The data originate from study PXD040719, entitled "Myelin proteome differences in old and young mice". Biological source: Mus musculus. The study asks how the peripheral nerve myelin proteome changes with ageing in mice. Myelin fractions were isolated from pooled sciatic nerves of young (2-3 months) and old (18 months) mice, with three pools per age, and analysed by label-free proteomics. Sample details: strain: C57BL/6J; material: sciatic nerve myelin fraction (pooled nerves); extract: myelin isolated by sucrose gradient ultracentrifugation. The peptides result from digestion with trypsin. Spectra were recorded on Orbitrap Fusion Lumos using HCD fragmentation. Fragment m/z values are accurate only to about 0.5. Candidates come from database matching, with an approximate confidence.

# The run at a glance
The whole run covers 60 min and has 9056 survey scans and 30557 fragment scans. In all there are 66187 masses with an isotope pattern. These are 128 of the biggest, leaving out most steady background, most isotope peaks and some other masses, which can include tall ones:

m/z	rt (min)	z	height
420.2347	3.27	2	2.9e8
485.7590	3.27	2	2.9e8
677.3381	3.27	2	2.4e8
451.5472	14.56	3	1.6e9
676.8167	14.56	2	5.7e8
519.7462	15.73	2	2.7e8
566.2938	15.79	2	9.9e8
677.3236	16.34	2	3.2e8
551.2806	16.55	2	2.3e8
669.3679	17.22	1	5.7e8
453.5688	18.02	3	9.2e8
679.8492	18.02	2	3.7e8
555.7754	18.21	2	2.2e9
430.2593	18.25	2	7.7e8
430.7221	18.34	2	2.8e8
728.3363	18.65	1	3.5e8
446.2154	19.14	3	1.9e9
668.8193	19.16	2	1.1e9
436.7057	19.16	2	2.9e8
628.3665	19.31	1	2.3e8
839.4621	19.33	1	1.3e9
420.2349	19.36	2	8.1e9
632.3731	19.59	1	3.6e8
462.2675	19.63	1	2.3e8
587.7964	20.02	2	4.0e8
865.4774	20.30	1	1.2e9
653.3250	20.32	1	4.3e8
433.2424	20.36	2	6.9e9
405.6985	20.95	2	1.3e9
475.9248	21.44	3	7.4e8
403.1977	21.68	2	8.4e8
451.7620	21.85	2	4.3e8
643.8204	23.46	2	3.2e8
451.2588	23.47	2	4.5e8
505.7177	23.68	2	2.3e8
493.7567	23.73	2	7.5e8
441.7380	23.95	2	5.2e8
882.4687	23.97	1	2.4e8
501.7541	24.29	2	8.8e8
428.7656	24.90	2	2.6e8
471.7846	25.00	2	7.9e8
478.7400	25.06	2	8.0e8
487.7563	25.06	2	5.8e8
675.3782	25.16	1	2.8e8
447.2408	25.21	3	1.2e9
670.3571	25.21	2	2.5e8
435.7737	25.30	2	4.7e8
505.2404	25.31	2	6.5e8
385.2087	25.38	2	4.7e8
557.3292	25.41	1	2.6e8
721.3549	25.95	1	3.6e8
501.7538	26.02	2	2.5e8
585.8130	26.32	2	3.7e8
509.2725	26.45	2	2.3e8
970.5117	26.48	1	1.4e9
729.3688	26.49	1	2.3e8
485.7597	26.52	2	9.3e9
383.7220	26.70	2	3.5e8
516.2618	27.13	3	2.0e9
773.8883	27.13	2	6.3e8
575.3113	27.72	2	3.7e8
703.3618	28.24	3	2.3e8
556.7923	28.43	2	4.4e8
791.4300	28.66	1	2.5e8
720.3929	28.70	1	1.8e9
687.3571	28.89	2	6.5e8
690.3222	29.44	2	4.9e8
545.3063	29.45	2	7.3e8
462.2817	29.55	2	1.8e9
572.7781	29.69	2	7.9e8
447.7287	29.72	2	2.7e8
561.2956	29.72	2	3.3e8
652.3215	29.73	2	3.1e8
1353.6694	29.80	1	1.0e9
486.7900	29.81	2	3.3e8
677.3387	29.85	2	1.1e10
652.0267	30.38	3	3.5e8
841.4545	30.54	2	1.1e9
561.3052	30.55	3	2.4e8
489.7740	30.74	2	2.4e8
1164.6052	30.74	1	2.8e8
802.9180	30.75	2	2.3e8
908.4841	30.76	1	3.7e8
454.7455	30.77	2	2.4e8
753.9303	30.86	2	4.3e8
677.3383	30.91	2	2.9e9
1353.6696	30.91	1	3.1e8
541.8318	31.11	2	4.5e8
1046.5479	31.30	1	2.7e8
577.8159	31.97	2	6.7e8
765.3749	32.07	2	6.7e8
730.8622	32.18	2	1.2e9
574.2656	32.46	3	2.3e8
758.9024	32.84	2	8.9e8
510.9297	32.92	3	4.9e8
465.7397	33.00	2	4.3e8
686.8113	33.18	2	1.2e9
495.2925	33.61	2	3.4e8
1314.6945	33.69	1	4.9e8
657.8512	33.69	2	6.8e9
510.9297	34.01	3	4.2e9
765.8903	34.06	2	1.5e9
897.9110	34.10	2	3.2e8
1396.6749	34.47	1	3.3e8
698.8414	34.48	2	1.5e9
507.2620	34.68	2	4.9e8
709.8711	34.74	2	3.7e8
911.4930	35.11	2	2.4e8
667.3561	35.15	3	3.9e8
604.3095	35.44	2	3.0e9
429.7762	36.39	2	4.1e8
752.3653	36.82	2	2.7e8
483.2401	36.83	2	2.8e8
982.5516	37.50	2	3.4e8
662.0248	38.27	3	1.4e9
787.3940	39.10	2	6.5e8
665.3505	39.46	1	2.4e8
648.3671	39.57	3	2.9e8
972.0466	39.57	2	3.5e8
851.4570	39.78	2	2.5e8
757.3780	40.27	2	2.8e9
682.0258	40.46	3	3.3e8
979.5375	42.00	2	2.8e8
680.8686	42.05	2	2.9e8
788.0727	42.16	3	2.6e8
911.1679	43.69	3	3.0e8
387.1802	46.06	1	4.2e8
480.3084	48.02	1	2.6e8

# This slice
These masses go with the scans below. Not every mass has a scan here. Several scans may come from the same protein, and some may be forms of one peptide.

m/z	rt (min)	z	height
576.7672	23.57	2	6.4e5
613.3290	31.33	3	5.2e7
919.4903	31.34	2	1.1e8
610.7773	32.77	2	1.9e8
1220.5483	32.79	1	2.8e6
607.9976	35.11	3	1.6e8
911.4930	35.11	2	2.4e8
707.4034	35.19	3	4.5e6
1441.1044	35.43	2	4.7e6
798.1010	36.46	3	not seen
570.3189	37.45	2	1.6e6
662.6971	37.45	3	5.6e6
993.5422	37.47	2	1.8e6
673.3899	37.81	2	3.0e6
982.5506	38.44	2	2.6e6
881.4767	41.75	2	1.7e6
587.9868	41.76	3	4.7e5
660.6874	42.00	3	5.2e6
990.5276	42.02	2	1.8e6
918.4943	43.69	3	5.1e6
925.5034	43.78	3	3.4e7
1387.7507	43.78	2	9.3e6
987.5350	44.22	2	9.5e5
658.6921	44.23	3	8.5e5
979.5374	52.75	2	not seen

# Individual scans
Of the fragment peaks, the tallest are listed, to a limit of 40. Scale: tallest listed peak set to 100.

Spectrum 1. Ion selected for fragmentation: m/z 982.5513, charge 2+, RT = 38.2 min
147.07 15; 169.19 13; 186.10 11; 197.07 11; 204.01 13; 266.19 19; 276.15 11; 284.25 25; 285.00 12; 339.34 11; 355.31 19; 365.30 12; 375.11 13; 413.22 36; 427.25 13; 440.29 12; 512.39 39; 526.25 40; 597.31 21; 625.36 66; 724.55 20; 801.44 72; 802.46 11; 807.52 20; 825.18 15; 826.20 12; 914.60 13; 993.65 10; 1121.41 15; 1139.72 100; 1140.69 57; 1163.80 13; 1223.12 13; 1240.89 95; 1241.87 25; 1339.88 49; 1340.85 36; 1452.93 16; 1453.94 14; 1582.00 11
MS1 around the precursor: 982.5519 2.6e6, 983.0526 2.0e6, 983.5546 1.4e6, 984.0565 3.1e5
Identified fragments:
* 147.07 = y1 +K
* 276.15 = y2 +E
* 801.44 = y7
* 914.60 = y8 +L
* 1139.72 = y10 +PQ
* 1240.89 = y11 +T
* 1339.88 = y12 +V
* 1452.93 = y13 +I
* 1582.00 = y14 +E
* 197.07 = b2 +VP
* 284.25 = b3 +S
* 512.39 = b5 +VE
* 625.36 = b6 +I
* 724.55 = b7 +V
* 1163.80 = b11
* 266.19 = b3-H2O
* 365.30 = b4-H2O
* 807.52 = b8-H2O
* 169.19 = a2
* 355.31 = a4
* 802.46 = y7 M+1
* 1140.69 = y10 M+1
* 1241.87 = y11 M+1
* 1340.85 = y12 M+1
* 1453.94 = y13 M+1
Call: VPSVEIVTPQLPTVEVEK
Est. probability: 0.99
Protein: Periaxin (Prx, O55103)

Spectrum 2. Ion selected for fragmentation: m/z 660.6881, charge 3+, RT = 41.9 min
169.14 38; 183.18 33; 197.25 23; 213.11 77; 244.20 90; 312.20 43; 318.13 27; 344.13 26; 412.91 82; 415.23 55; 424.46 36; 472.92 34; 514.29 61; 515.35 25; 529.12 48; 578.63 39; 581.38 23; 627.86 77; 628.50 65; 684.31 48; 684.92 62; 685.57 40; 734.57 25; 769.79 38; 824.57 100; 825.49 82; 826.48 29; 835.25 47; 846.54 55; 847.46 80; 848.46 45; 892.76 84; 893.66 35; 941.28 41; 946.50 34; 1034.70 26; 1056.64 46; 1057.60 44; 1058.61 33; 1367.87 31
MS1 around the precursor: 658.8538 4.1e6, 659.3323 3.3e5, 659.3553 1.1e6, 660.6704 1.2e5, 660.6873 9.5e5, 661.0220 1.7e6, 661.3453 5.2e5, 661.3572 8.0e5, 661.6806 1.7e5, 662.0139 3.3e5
Identified fragments:
* 244.20 = y2 +PK
* 824.57 = y7
* 412.91 = y7++
* 1034.70 = y9 +PL
* 1367.87 = y12 +PD[+21.9819]V
* 684.31 = y12++
* 769.79 = y14++ +AV
* 835.25 = y15++ +M
* 892.76 = y16++ +D
* 941.28 = y17++ +P
* 197.25 = b2 +VP
* 312.20 = b3 +D
* 514.29 = b5 +MA
* 847.46 = b8 +VPD[+21.9819]
* 946.50 = b9 +V
* 581.38 = y5-NH3
* 169.14 = a2
* 515.35 = b5 M+1
* 848.46 = b8 M+1
Call: VPDMAVPDVPLPELQLPK with a sodium ion in place of a proton (+21.982 Da) (unlocalised)
Est. probability: 0.90
Protein: Periaxin (Prx, O55103)

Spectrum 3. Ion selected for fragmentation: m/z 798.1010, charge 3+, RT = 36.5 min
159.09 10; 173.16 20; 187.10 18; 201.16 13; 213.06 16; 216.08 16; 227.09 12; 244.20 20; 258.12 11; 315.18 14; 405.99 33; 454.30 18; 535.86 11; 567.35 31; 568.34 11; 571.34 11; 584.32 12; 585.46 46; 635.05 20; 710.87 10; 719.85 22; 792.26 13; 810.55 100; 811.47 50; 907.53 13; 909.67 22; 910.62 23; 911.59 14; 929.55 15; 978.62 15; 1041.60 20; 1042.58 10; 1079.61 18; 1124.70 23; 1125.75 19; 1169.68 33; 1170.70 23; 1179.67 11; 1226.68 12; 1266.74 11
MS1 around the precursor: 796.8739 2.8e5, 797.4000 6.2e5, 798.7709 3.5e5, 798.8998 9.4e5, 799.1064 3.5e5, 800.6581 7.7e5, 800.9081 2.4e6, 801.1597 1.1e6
Identified fragments:
* 244.20 = y2 +PK
* 584.32 = y5 +VQL
* 810.55 = y7 +PE
* 405.99 = y7++
* 909.67 = y8 +V
* 1124.70 = y10 +SQ
* 187.10 = b2 +VS
* 571.34 = b5 +DIR
* 910.62 = b8 +LPE
* 1041.60 = b9 +M
* 1169.68 = b10 +Q
* 585.46 = b10++
* 635.05 = b11++ +V
* 567.35 = y5-NH3
* 159.09 = a2
* 568.34 = y5-NH3 M+1
* 811.47 = y7 M+1
* 1042.58 = b9 M+1
* 1125.75 = y10 M+1
* 1170.70 = b10 M+1
Call: VSDIRLPEMQVSQVPEVQLPK
Est. probability: 0.99
Protein: Periaxin (Prx, O55103)

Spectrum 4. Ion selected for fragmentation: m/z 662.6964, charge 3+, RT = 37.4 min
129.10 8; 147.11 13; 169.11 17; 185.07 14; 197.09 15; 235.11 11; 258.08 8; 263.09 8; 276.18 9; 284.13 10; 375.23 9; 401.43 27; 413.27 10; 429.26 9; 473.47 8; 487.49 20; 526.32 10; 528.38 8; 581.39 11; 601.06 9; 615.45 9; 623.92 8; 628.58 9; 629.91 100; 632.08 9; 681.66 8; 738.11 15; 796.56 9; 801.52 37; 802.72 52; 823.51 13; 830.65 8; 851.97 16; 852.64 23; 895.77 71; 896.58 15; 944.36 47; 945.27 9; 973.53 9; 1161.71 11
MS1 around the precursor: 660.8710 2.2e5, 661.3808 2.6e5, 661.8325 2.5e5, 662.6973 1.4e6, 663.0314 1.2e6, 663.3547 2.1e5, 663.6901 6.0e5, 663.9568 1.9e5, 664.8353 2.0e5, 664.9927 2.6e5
Relative to scan 1, this peptide measures about 21.98 Da heavier. Recurring here: that scan's b2, b3, y1 and y2. Shifted by that mass: scan 1's y7 to 823.51, y10 to 1161.71.
Identified fragments:
* 147.11 = y1 +K
* 276.18 = y2 +E
* 375.23 = y3 +V
* 526.32 = y4 +E[+21.9819]
* 823.51 = y7 +PTV
* 1161.71 = y10 +PQL
* 581.39 = y10++
* 632.08 = y11++ +T
* 738.11 = y13++ +IV
* 802.72 = y14++ +E
* 851.97 = y15++ +V
* 895.77 = y16++ +S
* 944.36 = y17++ +P
* 197.09 = b2 +VP
* 284.13 = b3 +S
* 413.27 = b8++
* 129.10 = y1-H2O
* 258.08 = y2-H2O
* 169.11 = a2
* 681.66 = y12++ or b13++
Call: VPSVEIVTPQLPTVEVEK with a sodium ion in place of a proton (+21.982 Da); the site is not settled
Est. probability: 0.90
Protein: Periaxin (Prx, O55103)

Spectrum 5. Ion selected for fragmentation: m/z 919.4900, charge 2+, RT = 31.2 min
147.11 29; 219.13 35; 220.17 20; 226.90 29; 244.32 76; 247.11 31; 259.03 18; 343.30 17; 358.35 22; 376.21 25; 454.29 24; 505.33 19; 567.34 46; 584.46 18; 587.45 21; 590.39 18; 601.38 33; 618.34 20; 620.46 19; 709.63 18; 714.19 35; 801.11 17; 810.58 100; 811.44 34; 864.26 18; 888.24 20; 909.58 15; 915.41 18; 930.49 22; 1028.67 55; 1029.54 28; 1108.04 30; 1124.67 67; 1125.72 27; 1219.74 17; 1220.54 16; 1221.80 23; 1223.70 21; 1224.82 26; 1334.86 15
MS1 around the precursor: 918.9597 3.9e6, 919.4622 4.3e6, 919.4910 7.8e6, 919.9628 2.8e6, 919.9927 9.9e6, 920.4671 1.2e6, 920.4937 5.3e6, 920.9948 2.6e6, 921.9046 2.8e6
Relative to scan 3, this peptide measures about 554.32 Da lighter. Recurring here: that scan's y2, y5, y7, y8 and y10.
Identified fragments:
* 147.11 = y1 +K
* 244.32 = y2 +P
* 584.46 = y5 +VQL
* 810.58 = y7 +PE
* 909.58 = y8 +V
* 1124.67 = y10 +SQ
* 1223.70 = y11 +V
* 714.19 = b6
* 1028.67 = b9 +SQV
* 567.34 = y5-NH3
* 1334.86 = y12-NH3
* 587.45 = a5
* 811.44 = y7 M+1
* 1029.54 = b9 M+1
Call: LPEM[+15.9949]QVSQVPEVQLPK
Est. probability: 0.99
Protein: Periaxin (Prx, O55103)

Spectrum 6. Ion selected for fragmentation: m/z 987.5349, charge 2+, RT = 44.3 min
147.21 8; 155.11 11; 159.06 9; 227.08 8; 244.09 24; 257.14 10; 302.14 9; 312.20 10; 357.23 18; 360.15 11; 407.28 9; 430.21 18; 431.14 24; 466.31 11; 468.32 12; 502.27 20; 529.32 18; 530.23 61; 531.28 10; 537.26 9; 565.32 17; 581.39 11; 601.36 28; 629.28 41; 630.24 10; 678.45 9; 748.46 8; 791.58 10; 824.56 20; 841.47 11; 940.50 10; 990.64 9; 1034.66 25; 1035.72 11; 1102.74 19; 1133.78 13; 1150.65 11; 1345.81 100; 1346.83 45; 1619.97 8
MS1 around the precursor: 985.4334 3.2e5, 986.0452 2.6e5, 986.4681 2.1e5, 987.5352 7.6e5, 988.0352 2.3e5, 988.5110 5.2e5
Against scan 2, the neutral mass is about 5.99 Da lighter. The peaks in common include scan 2's b3, y2, y7 and y9. Shifted by that mass: scan 2's b8 to 841.47, b9 to 940.50.
Identified fragments:
* 147.21 = y1 +K
* 244.09 = y2 +P
* 357.23 = y3 +L
* 824.56 = y7
* 1034.66 = y9 +PL
* 1133.78 = y10 +V
* 1345.81 = y12 +PD
* 312.20 = b3 +VPD
* 530.23 = b5 +M[+15.9949]A
* 629.28 = b6 +V
* 841.47 = b8 +PD
* 940.50 = b9 +V
* 1150.65 = b11 +PL
* 227.08 = y2-NH3
* 468.32 = y4-NH3
* 581.39 = y5-NH3
* 431.14 = a4
* 502.27 = a5
* 601.36 = a6
* 531.28 = b5 M+1
* 630.24 = b6 M+1
* 1035.72 = y9 M+1
* 1346.83 = y12 M+1
Call: VPDM[+15.9949]AVPDVPLPELQLPK
Est. probability: 0.99
Protein: Periaxin (Prx, O55103)

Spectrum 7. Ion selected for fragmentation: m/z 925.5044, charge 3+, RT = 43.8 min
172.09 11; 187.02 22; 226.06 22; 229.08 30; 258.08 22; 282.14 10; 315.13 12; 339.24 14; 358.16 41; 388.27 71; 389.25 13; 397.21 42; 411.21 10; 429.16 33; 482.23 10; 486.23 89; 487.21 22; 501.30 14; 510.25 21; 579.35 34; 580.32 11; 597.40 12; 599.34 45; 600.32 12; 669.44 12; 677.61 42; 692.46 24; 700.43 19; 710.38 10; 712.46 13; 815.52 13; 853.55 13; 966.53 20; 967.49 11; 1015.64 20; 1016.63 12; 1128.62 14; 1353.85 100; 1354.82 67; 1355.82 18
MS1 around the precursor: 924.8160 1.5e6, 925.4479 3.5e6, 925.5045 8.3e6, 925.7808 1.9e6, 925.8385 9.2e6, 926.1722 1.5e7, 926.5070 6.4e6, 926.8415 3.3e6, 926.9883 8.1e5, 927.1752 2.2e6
Identified fragments:
* 388.27 = y4
* 501.30 = y5 +L
* 315.13 = y6++ +Q
* 700.43 = y7 +A
* 815.52 = y8 +D
* 1015.64 = y10 +SL
* 1128.62 = y11 +L
* 1353.85 = y13 +PQ
* 677.61 = y13++
* 172.09 = b2 +[+43.0058]-GA
* 229.08 = b3 +G
* 358.16 = b4 +E
* 429.16 = b5 +A
* 486.23 = b6 +G
* 599.34 = b7 +L
* 712.46 = b8 +L
* 411.21 = b5-H2O
* 389.25 = y4 M+1
* 487.21 = b6 M+1
* 600.32 = b7 M+1
* 1016.63 = y10 M+1
* 1354.82 = y13 M+1
Call: [+43.0058]-GAGEAGLLPALDLSIPQLSLDAQLPSGK
Est. probability: 0.90
Protein: Periaxin (Prx, O55103)

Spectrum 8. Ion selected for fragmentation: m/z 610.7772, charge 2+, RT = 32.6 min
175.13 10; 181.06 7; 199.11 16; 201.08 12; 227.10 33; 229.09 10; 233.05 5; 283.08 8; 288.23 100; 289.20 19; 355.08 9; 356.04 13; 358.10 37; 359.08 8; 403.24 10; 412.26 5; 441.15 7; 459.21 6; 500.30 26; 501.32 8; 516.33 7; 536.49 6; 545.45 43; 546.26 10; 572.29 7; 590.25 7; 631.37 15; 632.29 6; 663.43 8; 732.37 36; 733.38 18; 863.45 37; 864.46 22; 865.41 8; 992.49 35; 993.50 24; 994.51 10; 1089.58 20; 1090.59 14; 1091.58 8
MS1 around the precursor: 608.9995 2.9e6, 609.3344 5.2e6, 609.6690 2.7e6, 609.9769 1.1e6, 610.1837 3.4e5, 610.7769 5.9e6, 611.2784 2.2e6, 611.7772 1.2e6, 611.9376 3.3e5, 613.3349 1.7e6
Identified fragments:
* 175.13 = y1 +R
* 288.23 = y2 +I
* 403.24 = y3 +D
* 500.30 = y4 +P
* 631.37 = y5 +M
* 732.37 = y6 +T
* 863.45 = y7 +M
* 992.49 = y8 +E
* 1089.58 = y9 +P
* 545.45 = y9++
* 229.09 = b2 +MP
* 358.10 = b3 +E
* 590.25 = b5 +MT
* 536.49 = y9-H2O++
* 572.29 = b5-H2O
* 201.08 = a2
* 359.08 = b3 M+1
* 501.32 = y4 M+1
* 632.29 = y5 M+1
* 733.38 = y6 M+1
* 864.46 = y7 M+1
* 993.50 = y8 M+1
* 1090.59 = y9 M+1
Call: MPEMTMPDIR
Est. probability: 0.99
Protein: Periaxin (Prx, O55103)

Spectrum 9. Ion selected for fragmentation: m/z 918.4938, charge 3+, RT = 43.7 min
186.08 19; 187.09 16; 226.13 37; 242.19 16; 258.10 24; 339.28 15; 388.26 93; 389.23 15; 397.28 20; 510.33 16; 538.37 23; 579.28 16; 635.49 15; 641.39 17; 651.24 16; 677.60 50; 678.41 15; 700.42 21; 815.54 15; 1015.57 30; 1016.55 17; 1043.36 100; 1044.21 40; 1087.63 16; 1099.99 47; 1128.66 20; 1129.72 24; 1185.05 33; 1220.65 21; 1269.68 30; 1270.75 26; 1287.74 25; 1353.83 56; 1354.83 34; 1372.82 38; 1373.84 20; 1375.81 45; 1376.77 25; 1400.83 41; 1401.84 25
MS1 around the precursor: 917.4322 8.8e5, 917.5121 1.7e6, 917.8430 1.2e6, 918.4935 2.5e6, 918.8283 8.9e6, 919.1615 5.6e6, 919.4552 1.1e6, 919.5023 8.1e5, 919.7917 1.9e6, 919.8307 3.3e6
Identified fragments:
* 388.26 = y4
* 700.42 = y7 +AQL
* 815.54 = y8 +D
* 1015.57 = y10 +SL
* 1128.66 = y11 +L
* 1353.83 = y13 +PQ
* 677.60 = y13++
* 1043.36 = y20++
* 1099.99 = y21++ +L
* 1185.05 = y23++ +GL
* 1220.65 = y24++ +A
* 186.08 = b3 +GAG
* 1087.63 = b12
* 1287.74 = b14 +LS
* 1400.83 = b15 +I
* 538.37 = b7-H2O
* 1269.68 = b14-H2O
* 635.49 = b14-H2O++
* 641.39 = a8
* 389.23 = y4 M+1
* 1016.55 = y10 M+1
* 1270.75 = b14-H2O M+1
* 1354.83 = y13 M+1
* 1401.84 = b15 M+1
Call: GAGEAGLLPALDLSIPQLSLDAQLPSGK + a sodium ion in place of a proton (+21.982 Da) (site open)
Est. probability: 0.40
Not ruled out: anything else [0.60]
Protein: Periaxin (Prx, O55103), if the peptide is right

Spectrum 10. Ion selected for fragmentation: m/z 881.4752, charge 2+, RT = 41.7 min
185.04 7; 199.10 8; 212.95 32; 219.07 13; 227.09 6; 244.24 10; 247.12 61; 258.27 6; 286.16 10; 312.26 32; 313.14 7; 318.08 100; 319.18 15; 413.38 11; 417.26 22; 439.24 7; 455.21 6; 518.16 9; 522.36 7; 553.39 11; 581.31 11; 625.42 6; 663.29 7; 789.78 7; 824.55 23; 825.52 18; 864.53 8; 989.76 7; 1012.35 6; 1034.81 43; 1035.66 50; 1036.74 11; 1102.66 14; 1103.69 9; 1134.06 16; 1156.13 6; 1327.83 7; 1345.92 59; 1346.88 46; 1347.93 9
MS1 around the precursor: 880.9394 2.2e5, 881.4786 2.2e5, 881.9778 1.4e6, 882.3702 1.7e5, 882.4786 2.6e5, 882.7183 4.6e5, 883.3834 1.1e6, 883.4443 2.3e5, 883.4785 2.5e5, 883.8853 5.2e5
Compared with scan 6, the neutral mass is about 212.12 Da lighter. Recurring here: that scan's y2, y7, y9 and y12. Moved by the same mass: that scan's b5 to 318.08 (b3 here), b6 to 417.26 (b4 here).
Identified fragments:
* 244.24 = y2 +PK
* 824.55 = y7
* 1034.81 = y9 +PL
* 518.16 = y9++
* 1345.92 = y12 +PDV
* 247.12 = b2 +DM
* 318.08 = b3 +A
* 417.26 = b4 +V
* 825.52 = b8
* 1035.66 = b10 +LP
* 1327.83 = y12-H2O
* 219.07 = a2
* 1036.74 = b10 M+1
* 1346.88 = y12 M+1
Call: DMAVPDVPLPELQLPK
Est. probability: 0.99
Protein: Periaxin (Prx, O55103)

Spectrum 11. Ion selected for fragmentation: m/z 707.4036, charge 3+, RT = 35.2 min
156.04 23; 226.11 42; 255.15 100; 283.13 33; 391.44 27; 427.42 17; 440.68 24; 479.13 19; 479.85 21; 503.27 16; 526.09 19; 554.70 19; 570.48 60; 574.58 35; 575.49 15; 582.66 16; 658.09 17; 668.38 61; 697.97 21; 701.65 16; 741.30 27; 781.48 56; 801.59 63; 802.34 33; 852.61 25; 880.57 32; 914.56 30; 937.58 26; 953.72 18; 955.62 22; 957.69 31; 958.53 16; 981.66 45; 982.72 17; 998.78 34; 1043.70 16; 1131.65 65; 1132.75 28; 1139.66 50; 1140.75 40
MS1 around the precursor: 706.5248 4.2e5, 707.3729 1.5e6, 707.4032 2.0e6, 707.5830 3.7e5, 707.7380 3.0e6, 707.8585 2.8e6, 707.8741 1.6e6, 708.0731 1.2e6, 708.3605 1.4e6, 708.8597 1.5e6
Against scan 1, this peptide measures about 156.10 Da heavier. Recurring here: scan 1's y7, y8 and y10. Moved by the same mass: that scan's b5 to 668.38 (b6 here), b6 to 781.48 (b7 here), b7 to 880.57 (b8 here).
Identified fragments:
* 801.59 = y7
* 914.56 = y8 +L
* 1139.66 = y10 +PQ
* 570.48 = y10++
* 668.38 = b6
* 781.48 = b7 +I
* 391.44 = b7++
* 880.57 = b8 +V
* 981.66 = b9 +T
* 852.61 = a8
* 701.65 = precursor-H2O+++
* 1140.75 = y10 M+1
Call: RVPSVEIVTPQLPTVEVEK
Est. probability: 0.90
Protein: Periaxin (Prx, O55103)

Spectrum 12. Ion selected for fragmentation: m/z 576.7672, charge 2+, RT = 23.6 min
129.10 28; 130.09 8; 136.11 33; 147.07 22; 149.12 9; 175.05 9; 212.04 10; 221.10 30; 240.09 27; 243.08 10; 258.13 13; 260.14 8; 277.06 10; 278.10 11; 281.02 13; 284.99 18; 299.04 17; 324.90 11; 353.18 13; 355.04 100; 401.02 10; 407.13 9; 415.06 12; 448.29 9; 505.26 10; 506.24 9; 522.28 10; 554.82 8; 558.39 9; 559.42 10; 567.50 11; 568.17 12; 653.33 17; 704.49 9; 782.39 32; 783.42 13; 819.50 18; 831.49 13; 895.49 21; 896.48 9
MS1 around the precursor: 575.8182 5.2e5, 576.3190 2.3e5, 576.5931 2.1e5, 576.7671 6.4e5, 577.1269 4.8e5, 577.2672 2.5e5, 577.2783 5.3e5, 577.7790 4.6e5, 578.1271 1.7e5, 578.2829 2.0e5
Identified fragments:
* 147.07 = y1 +K
* 278.10 = y2 +M
* 407.13 = y3 +E
* 506.24 = y4 +V
* 653.33 = y5 +M[+15.9949]
* 782.39 = y6 +E
* 895.49 = y7 +L
* 448.29 = y7++
* 258.13 = b2 +EQ
* 129.10 = y1-H2O
* 260.14 = y2-H2O
* 240.09 = b2-H2O
* 353.18 = b3-H2O
* 783.42 = y6 M+1
* 896.48 = y7 M+1
Call: EQLEM[+15.9949]VEMK
Est. probability: 0.98
Protein: Periaxin (Prx, O55103)

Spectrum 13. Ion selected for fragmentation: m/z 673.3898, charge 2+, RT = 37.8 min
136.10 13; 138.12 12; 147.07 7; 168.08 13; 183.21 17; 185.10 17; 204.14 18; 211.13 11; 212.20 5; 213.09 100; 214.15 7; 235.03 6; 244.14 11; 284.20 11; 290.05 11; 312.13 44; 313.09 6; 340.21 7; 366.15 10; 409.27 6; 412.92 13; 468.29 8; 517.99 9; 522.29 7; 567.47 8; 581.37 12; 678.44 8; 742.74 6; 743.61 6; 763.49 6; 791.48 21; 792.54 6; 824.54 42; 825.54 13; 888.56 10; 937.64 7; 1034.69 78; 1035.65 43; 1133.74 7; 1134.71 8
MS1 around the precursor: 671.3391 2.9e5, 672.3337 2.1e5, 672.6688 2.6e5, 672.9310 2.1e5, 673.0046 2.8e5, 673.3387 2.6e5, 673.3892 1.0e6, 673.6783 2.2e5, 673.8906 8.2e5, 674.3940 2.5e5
Relative to scan 10, this peptide measures about 416.17 Da lighter. Shared peaks include that scan's y2, y7, y9 and y9++. Shifted by that mass: scan 10's b8 to 409.27 (b4 here).
Identified fragments:
* 147.07 = y1 +K
* 244.14 = y2 +P
* 824.54 = y7
* 412.92 = y7++
* 937.64 = y8 +L
* 1034.69 = y9 +P
* 517.99 = y9++
* 1133.74 = y10 +V
* 567.47 = y10++
* 213.09 = b2 +PD
* 312.13 = b3 +V
* 409.27 = b4 +P
* 522.29 = b5 +L
* 340.21 = y3-NH3
* 468.29 = y4-NH3
* 581.37 = y5-NH3
* 185.10 = a2
* 284.20 = a3
* 825.54 = y7 M+1
* 1035.65 = y9 M+1
Call: PDVPLPELQLPK
Est. probability: 0.99
Protein: Periaxin (Prx, O55103)

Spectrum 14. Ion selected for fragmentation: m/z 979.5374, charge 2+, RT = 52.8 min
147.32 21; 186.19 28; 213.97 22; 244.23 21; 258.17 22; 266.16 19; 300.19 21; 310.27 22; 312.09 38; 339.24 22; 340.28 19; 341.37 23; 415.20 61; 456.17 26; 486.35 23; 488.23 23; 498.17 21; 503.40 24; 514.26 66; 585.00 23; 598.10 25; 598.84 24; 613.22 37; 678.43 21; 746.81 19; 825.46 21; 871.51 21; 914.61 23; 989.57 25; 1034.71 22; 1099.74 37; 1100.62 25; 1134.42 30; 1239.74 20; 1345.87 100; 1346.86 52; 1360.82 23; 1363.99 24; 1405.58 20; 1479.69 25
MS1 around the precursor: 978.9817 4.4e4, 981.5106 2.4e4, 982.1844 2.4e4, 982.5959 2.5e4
Relative to scan 6, the neutral mass is about 15.99 Da lighter. The peaks in common include scan 6's b3, y1, y2, y9 and y12. Shifted by that mass: that scan's b5 to 514.26, b6 to 613.22, b8 to 825.46, b11 to 1134.42.
Identified fragments:
* 147.32 = y1 +K
* 244.23 = y2 +P
* 598.10 = y5 +LQL
* 1034.71 = y9
* 1345.87 = y12 +PDV
* 312.09 = b3 +VPD
* 514.26 = b5 +MA
* 613.22 = b6 +V
* 825.46 = b8 +PD
* 1134.42 = b11 +VPL
* 1360.82 = b13 +PE
* 339.24 = y3-H2O
* 415.20 = a4
* 486.35 = a5
* 1346.86 = y12 M+1
Call: VPDMAVPDVPLPELQLPK
Est. probability: 0.99
Protein: Periaxin (Prx, O55103)

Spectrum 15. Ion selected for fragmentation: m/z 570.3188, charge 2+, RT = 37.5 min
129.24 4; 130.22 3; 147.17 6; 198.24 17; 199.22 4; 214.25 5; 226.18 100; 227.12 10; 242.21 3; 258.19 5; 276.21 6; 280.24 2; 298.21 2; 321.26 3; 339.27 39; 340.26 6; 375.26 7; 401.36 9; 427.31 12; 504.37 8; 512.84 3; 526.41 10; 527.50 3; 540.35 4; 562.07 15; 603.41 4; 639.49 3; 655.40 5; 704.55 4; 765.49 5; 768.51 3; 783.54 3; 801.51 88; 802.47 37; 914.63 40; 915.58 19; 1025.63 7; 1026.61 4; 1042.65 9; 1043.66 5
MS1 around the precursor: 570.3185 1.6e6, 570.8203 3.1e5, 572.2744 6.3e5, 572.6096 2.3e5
Relative to scan 1, this peptide measures about 824.46 Da lighter. Recurring here: that scan's y1, y2, y7 and y8. Moved by the same mass: scan 1's b11 to 339.27 (b3 here).
Identified fragments:
* 147.17 = y1 +K
* 276.21 = y2 +E
* 375.26 = y3 +V
* 504.37 = y4 +E
* 603.41 = y5 +V
* 704.55 = y6 +T
* 801.51 = y7 +P
* 401.36 = y7++
* 914.63 = y8 +L
* 1042.65 = y9 +Q
* 226.18 = b2 +PQ
* 339.27 = b3 +L
* 765.49 = b7
* 129.24 = y1-H2O
* 258.19 = y2-H2O
* 783.54 = y7-H2O
* 1025.63 = y9-NH3
* 512.84 = y9-H2O++
* 321.26 = b3-H2O
* 198.24 = a2
* 802.47 = y7 M+1
* 915.58 = y8 M+1
* 1026.61 = y9-NH3 M+1
* 1043.66 = y9 M+1
Call: PQLPTVEVEK
Est. probability: 0.99
Protein: Periaxin (Prx, O55103)

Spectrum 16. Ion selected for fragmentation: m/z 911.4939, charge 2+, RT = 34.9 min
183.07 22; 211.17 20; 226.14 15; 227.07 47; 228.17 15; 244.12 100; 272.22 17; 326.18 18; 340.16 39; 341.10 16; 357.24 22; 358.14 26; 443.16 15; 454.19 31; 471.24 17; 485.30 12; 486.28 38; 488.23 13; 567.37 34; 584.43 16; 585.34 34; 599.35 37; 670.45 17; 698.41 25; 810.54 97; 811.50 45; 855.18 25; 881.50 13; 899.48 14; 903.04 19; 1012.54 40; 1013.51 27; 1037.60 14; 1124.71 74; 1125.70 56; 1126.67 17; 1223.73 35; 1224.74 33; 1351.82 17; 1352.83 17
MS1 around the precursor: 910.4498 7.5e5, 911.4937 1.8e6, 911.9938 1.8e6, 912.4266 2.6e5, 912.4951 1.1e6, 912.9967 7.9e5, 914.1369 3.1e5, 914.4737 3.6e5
Compared with scan 5, the neutral mass is about 15.99 Da lighter. Shared peaks include scan 5's y2, y5, y7, y10 and y11. Moved by the same mass: that scan's b6 to 698.41, b9 to 1012.54.
Identified fragments:
* 244.12 = y2 +PK
* 357.24 = y3 +L
* 485.30 = y4 +Q
* 584.43 = y5 +V
* 810.54 = y7 +PE
* 1037.60 = y9 +QV
* 1124.71 = y10 +S
* 1223.73 = y11 +V
* 1351.82 = y12 +Q
* 855.18 = y15++ +PEM
* 211.17 = b2 +LP
* 340.16 = b3 +E
* 471.24 = b4 +M
* 599.35 = b5 +Q
* 698.41 = b6 +V
* 1012.54 = b9 +SQV
* 226.14 = y2-H2O
* 567.37 = y5-NH3
* 183.07 = a2
* 443.16 = a4
* 670.45 = a6
* 811.50 = y7 M+1
* 1013.51 = b9 M+1
* 1125.70 = y10 M+1
* 1224.74 = y11 M+1
* 1352.83 = y12 M+1
Call: LPEMQVSQVPEVQLPK
Est. probability: 0.99
Protein: Periaxin (Prx, O55103)

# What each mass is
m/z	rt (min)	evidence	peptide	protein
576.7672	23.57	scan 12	EQLEM[+15.9949]VEMK	Prx
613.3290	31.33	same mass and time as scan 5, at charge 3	LPEM[+15.9949]QVSQVPEVQLPK	Prx
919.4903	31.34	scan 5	LPEM[+15.9949]QVSQVPEVQLPK	Prx
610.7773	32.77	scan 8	MPEMTMPDIR	Prx
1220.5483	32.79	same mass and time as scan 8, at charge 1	MPEMTMPDIR	Prx
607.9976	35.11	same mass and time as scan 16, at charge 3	LPEMQVSQVPEVQLPK	Prx
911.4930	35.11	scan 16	LPEMQVSQVPEVQLPK	Prx
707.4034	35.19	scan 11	RVPSVEIVTPQLPTVEVEK	Prx
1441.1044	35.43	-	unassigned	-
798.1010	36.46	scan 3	VSDIRLPEMQVSQVPEVQLPK	Prx
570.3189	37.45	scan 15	PQLPTVEVEK	Prx
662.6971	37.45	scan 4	VPSVEIVTPQLPTVEVEK with a sodium ion in place of a proton (+21.982 Da) (unlocalised)	Prx
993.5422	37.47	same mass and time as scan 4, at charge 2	VPSVEIVTPQLPTVEVEK and a sodium ion in place of a proton (+21.982 Da), position not fixed by the fragments	Prx
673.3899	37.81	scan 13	PDVPLPELQLPK	Prx
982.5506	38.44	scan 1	VPSVEIVTPQLPTVEVEK	Prx
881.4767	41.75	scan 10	DMAVPDVPLPELQLPK	Prx
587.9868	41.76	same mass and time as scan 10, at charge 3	DMAVPDVPLPELQLPK	Prx
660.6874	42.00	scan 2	VPDMAVPDVPLPELQLPK, carrying a sodium ion in place of a proton (+21.982 Da) at an undetermined site	Prx
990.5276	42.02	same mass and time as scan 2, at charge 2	VPDMAVPDVPLPELQLPK + a sodium ion in place of a proton (+21.982 Da) (site open)	Prx
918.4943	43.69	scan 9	GAGEAGLLPALDLSIPQLSLDAQLPSGK plus a sodium ion in place of a proton (+21.982 Da), site not determined (only a guess)	Prx, if the peptide is right
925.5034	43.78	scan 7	[+43.0058]-GAGEAGLLPALDLSIPQLSLDAQLPSGK	Prx
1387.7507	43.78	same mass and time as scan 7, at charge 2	[+43.0058]-GAGEAGLLPALDLSIPQLSLDAQLPSGK	Prx
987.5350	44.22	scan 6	VPDM[+15.9949]AVPDVPLPELQLPK	Prx
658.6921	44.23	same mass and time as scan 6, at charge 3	VPDM[+15.9949]AVPDVPLPELQLPK	Prx
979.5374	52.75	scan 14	VPDMAVPDVPLPELQLPK	Prx

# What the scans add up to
- Scans 1, 2, 3, 4, 5, 6, 7, 8, 10, 11, 12, 13, 14, 15 and 16: 11 peptides of Periaxin (Prx, O55103). These scans cover residues 648-657, 684-722, 845-872 and 927-954 of its 1391 residues. Scan 9 may belong here too.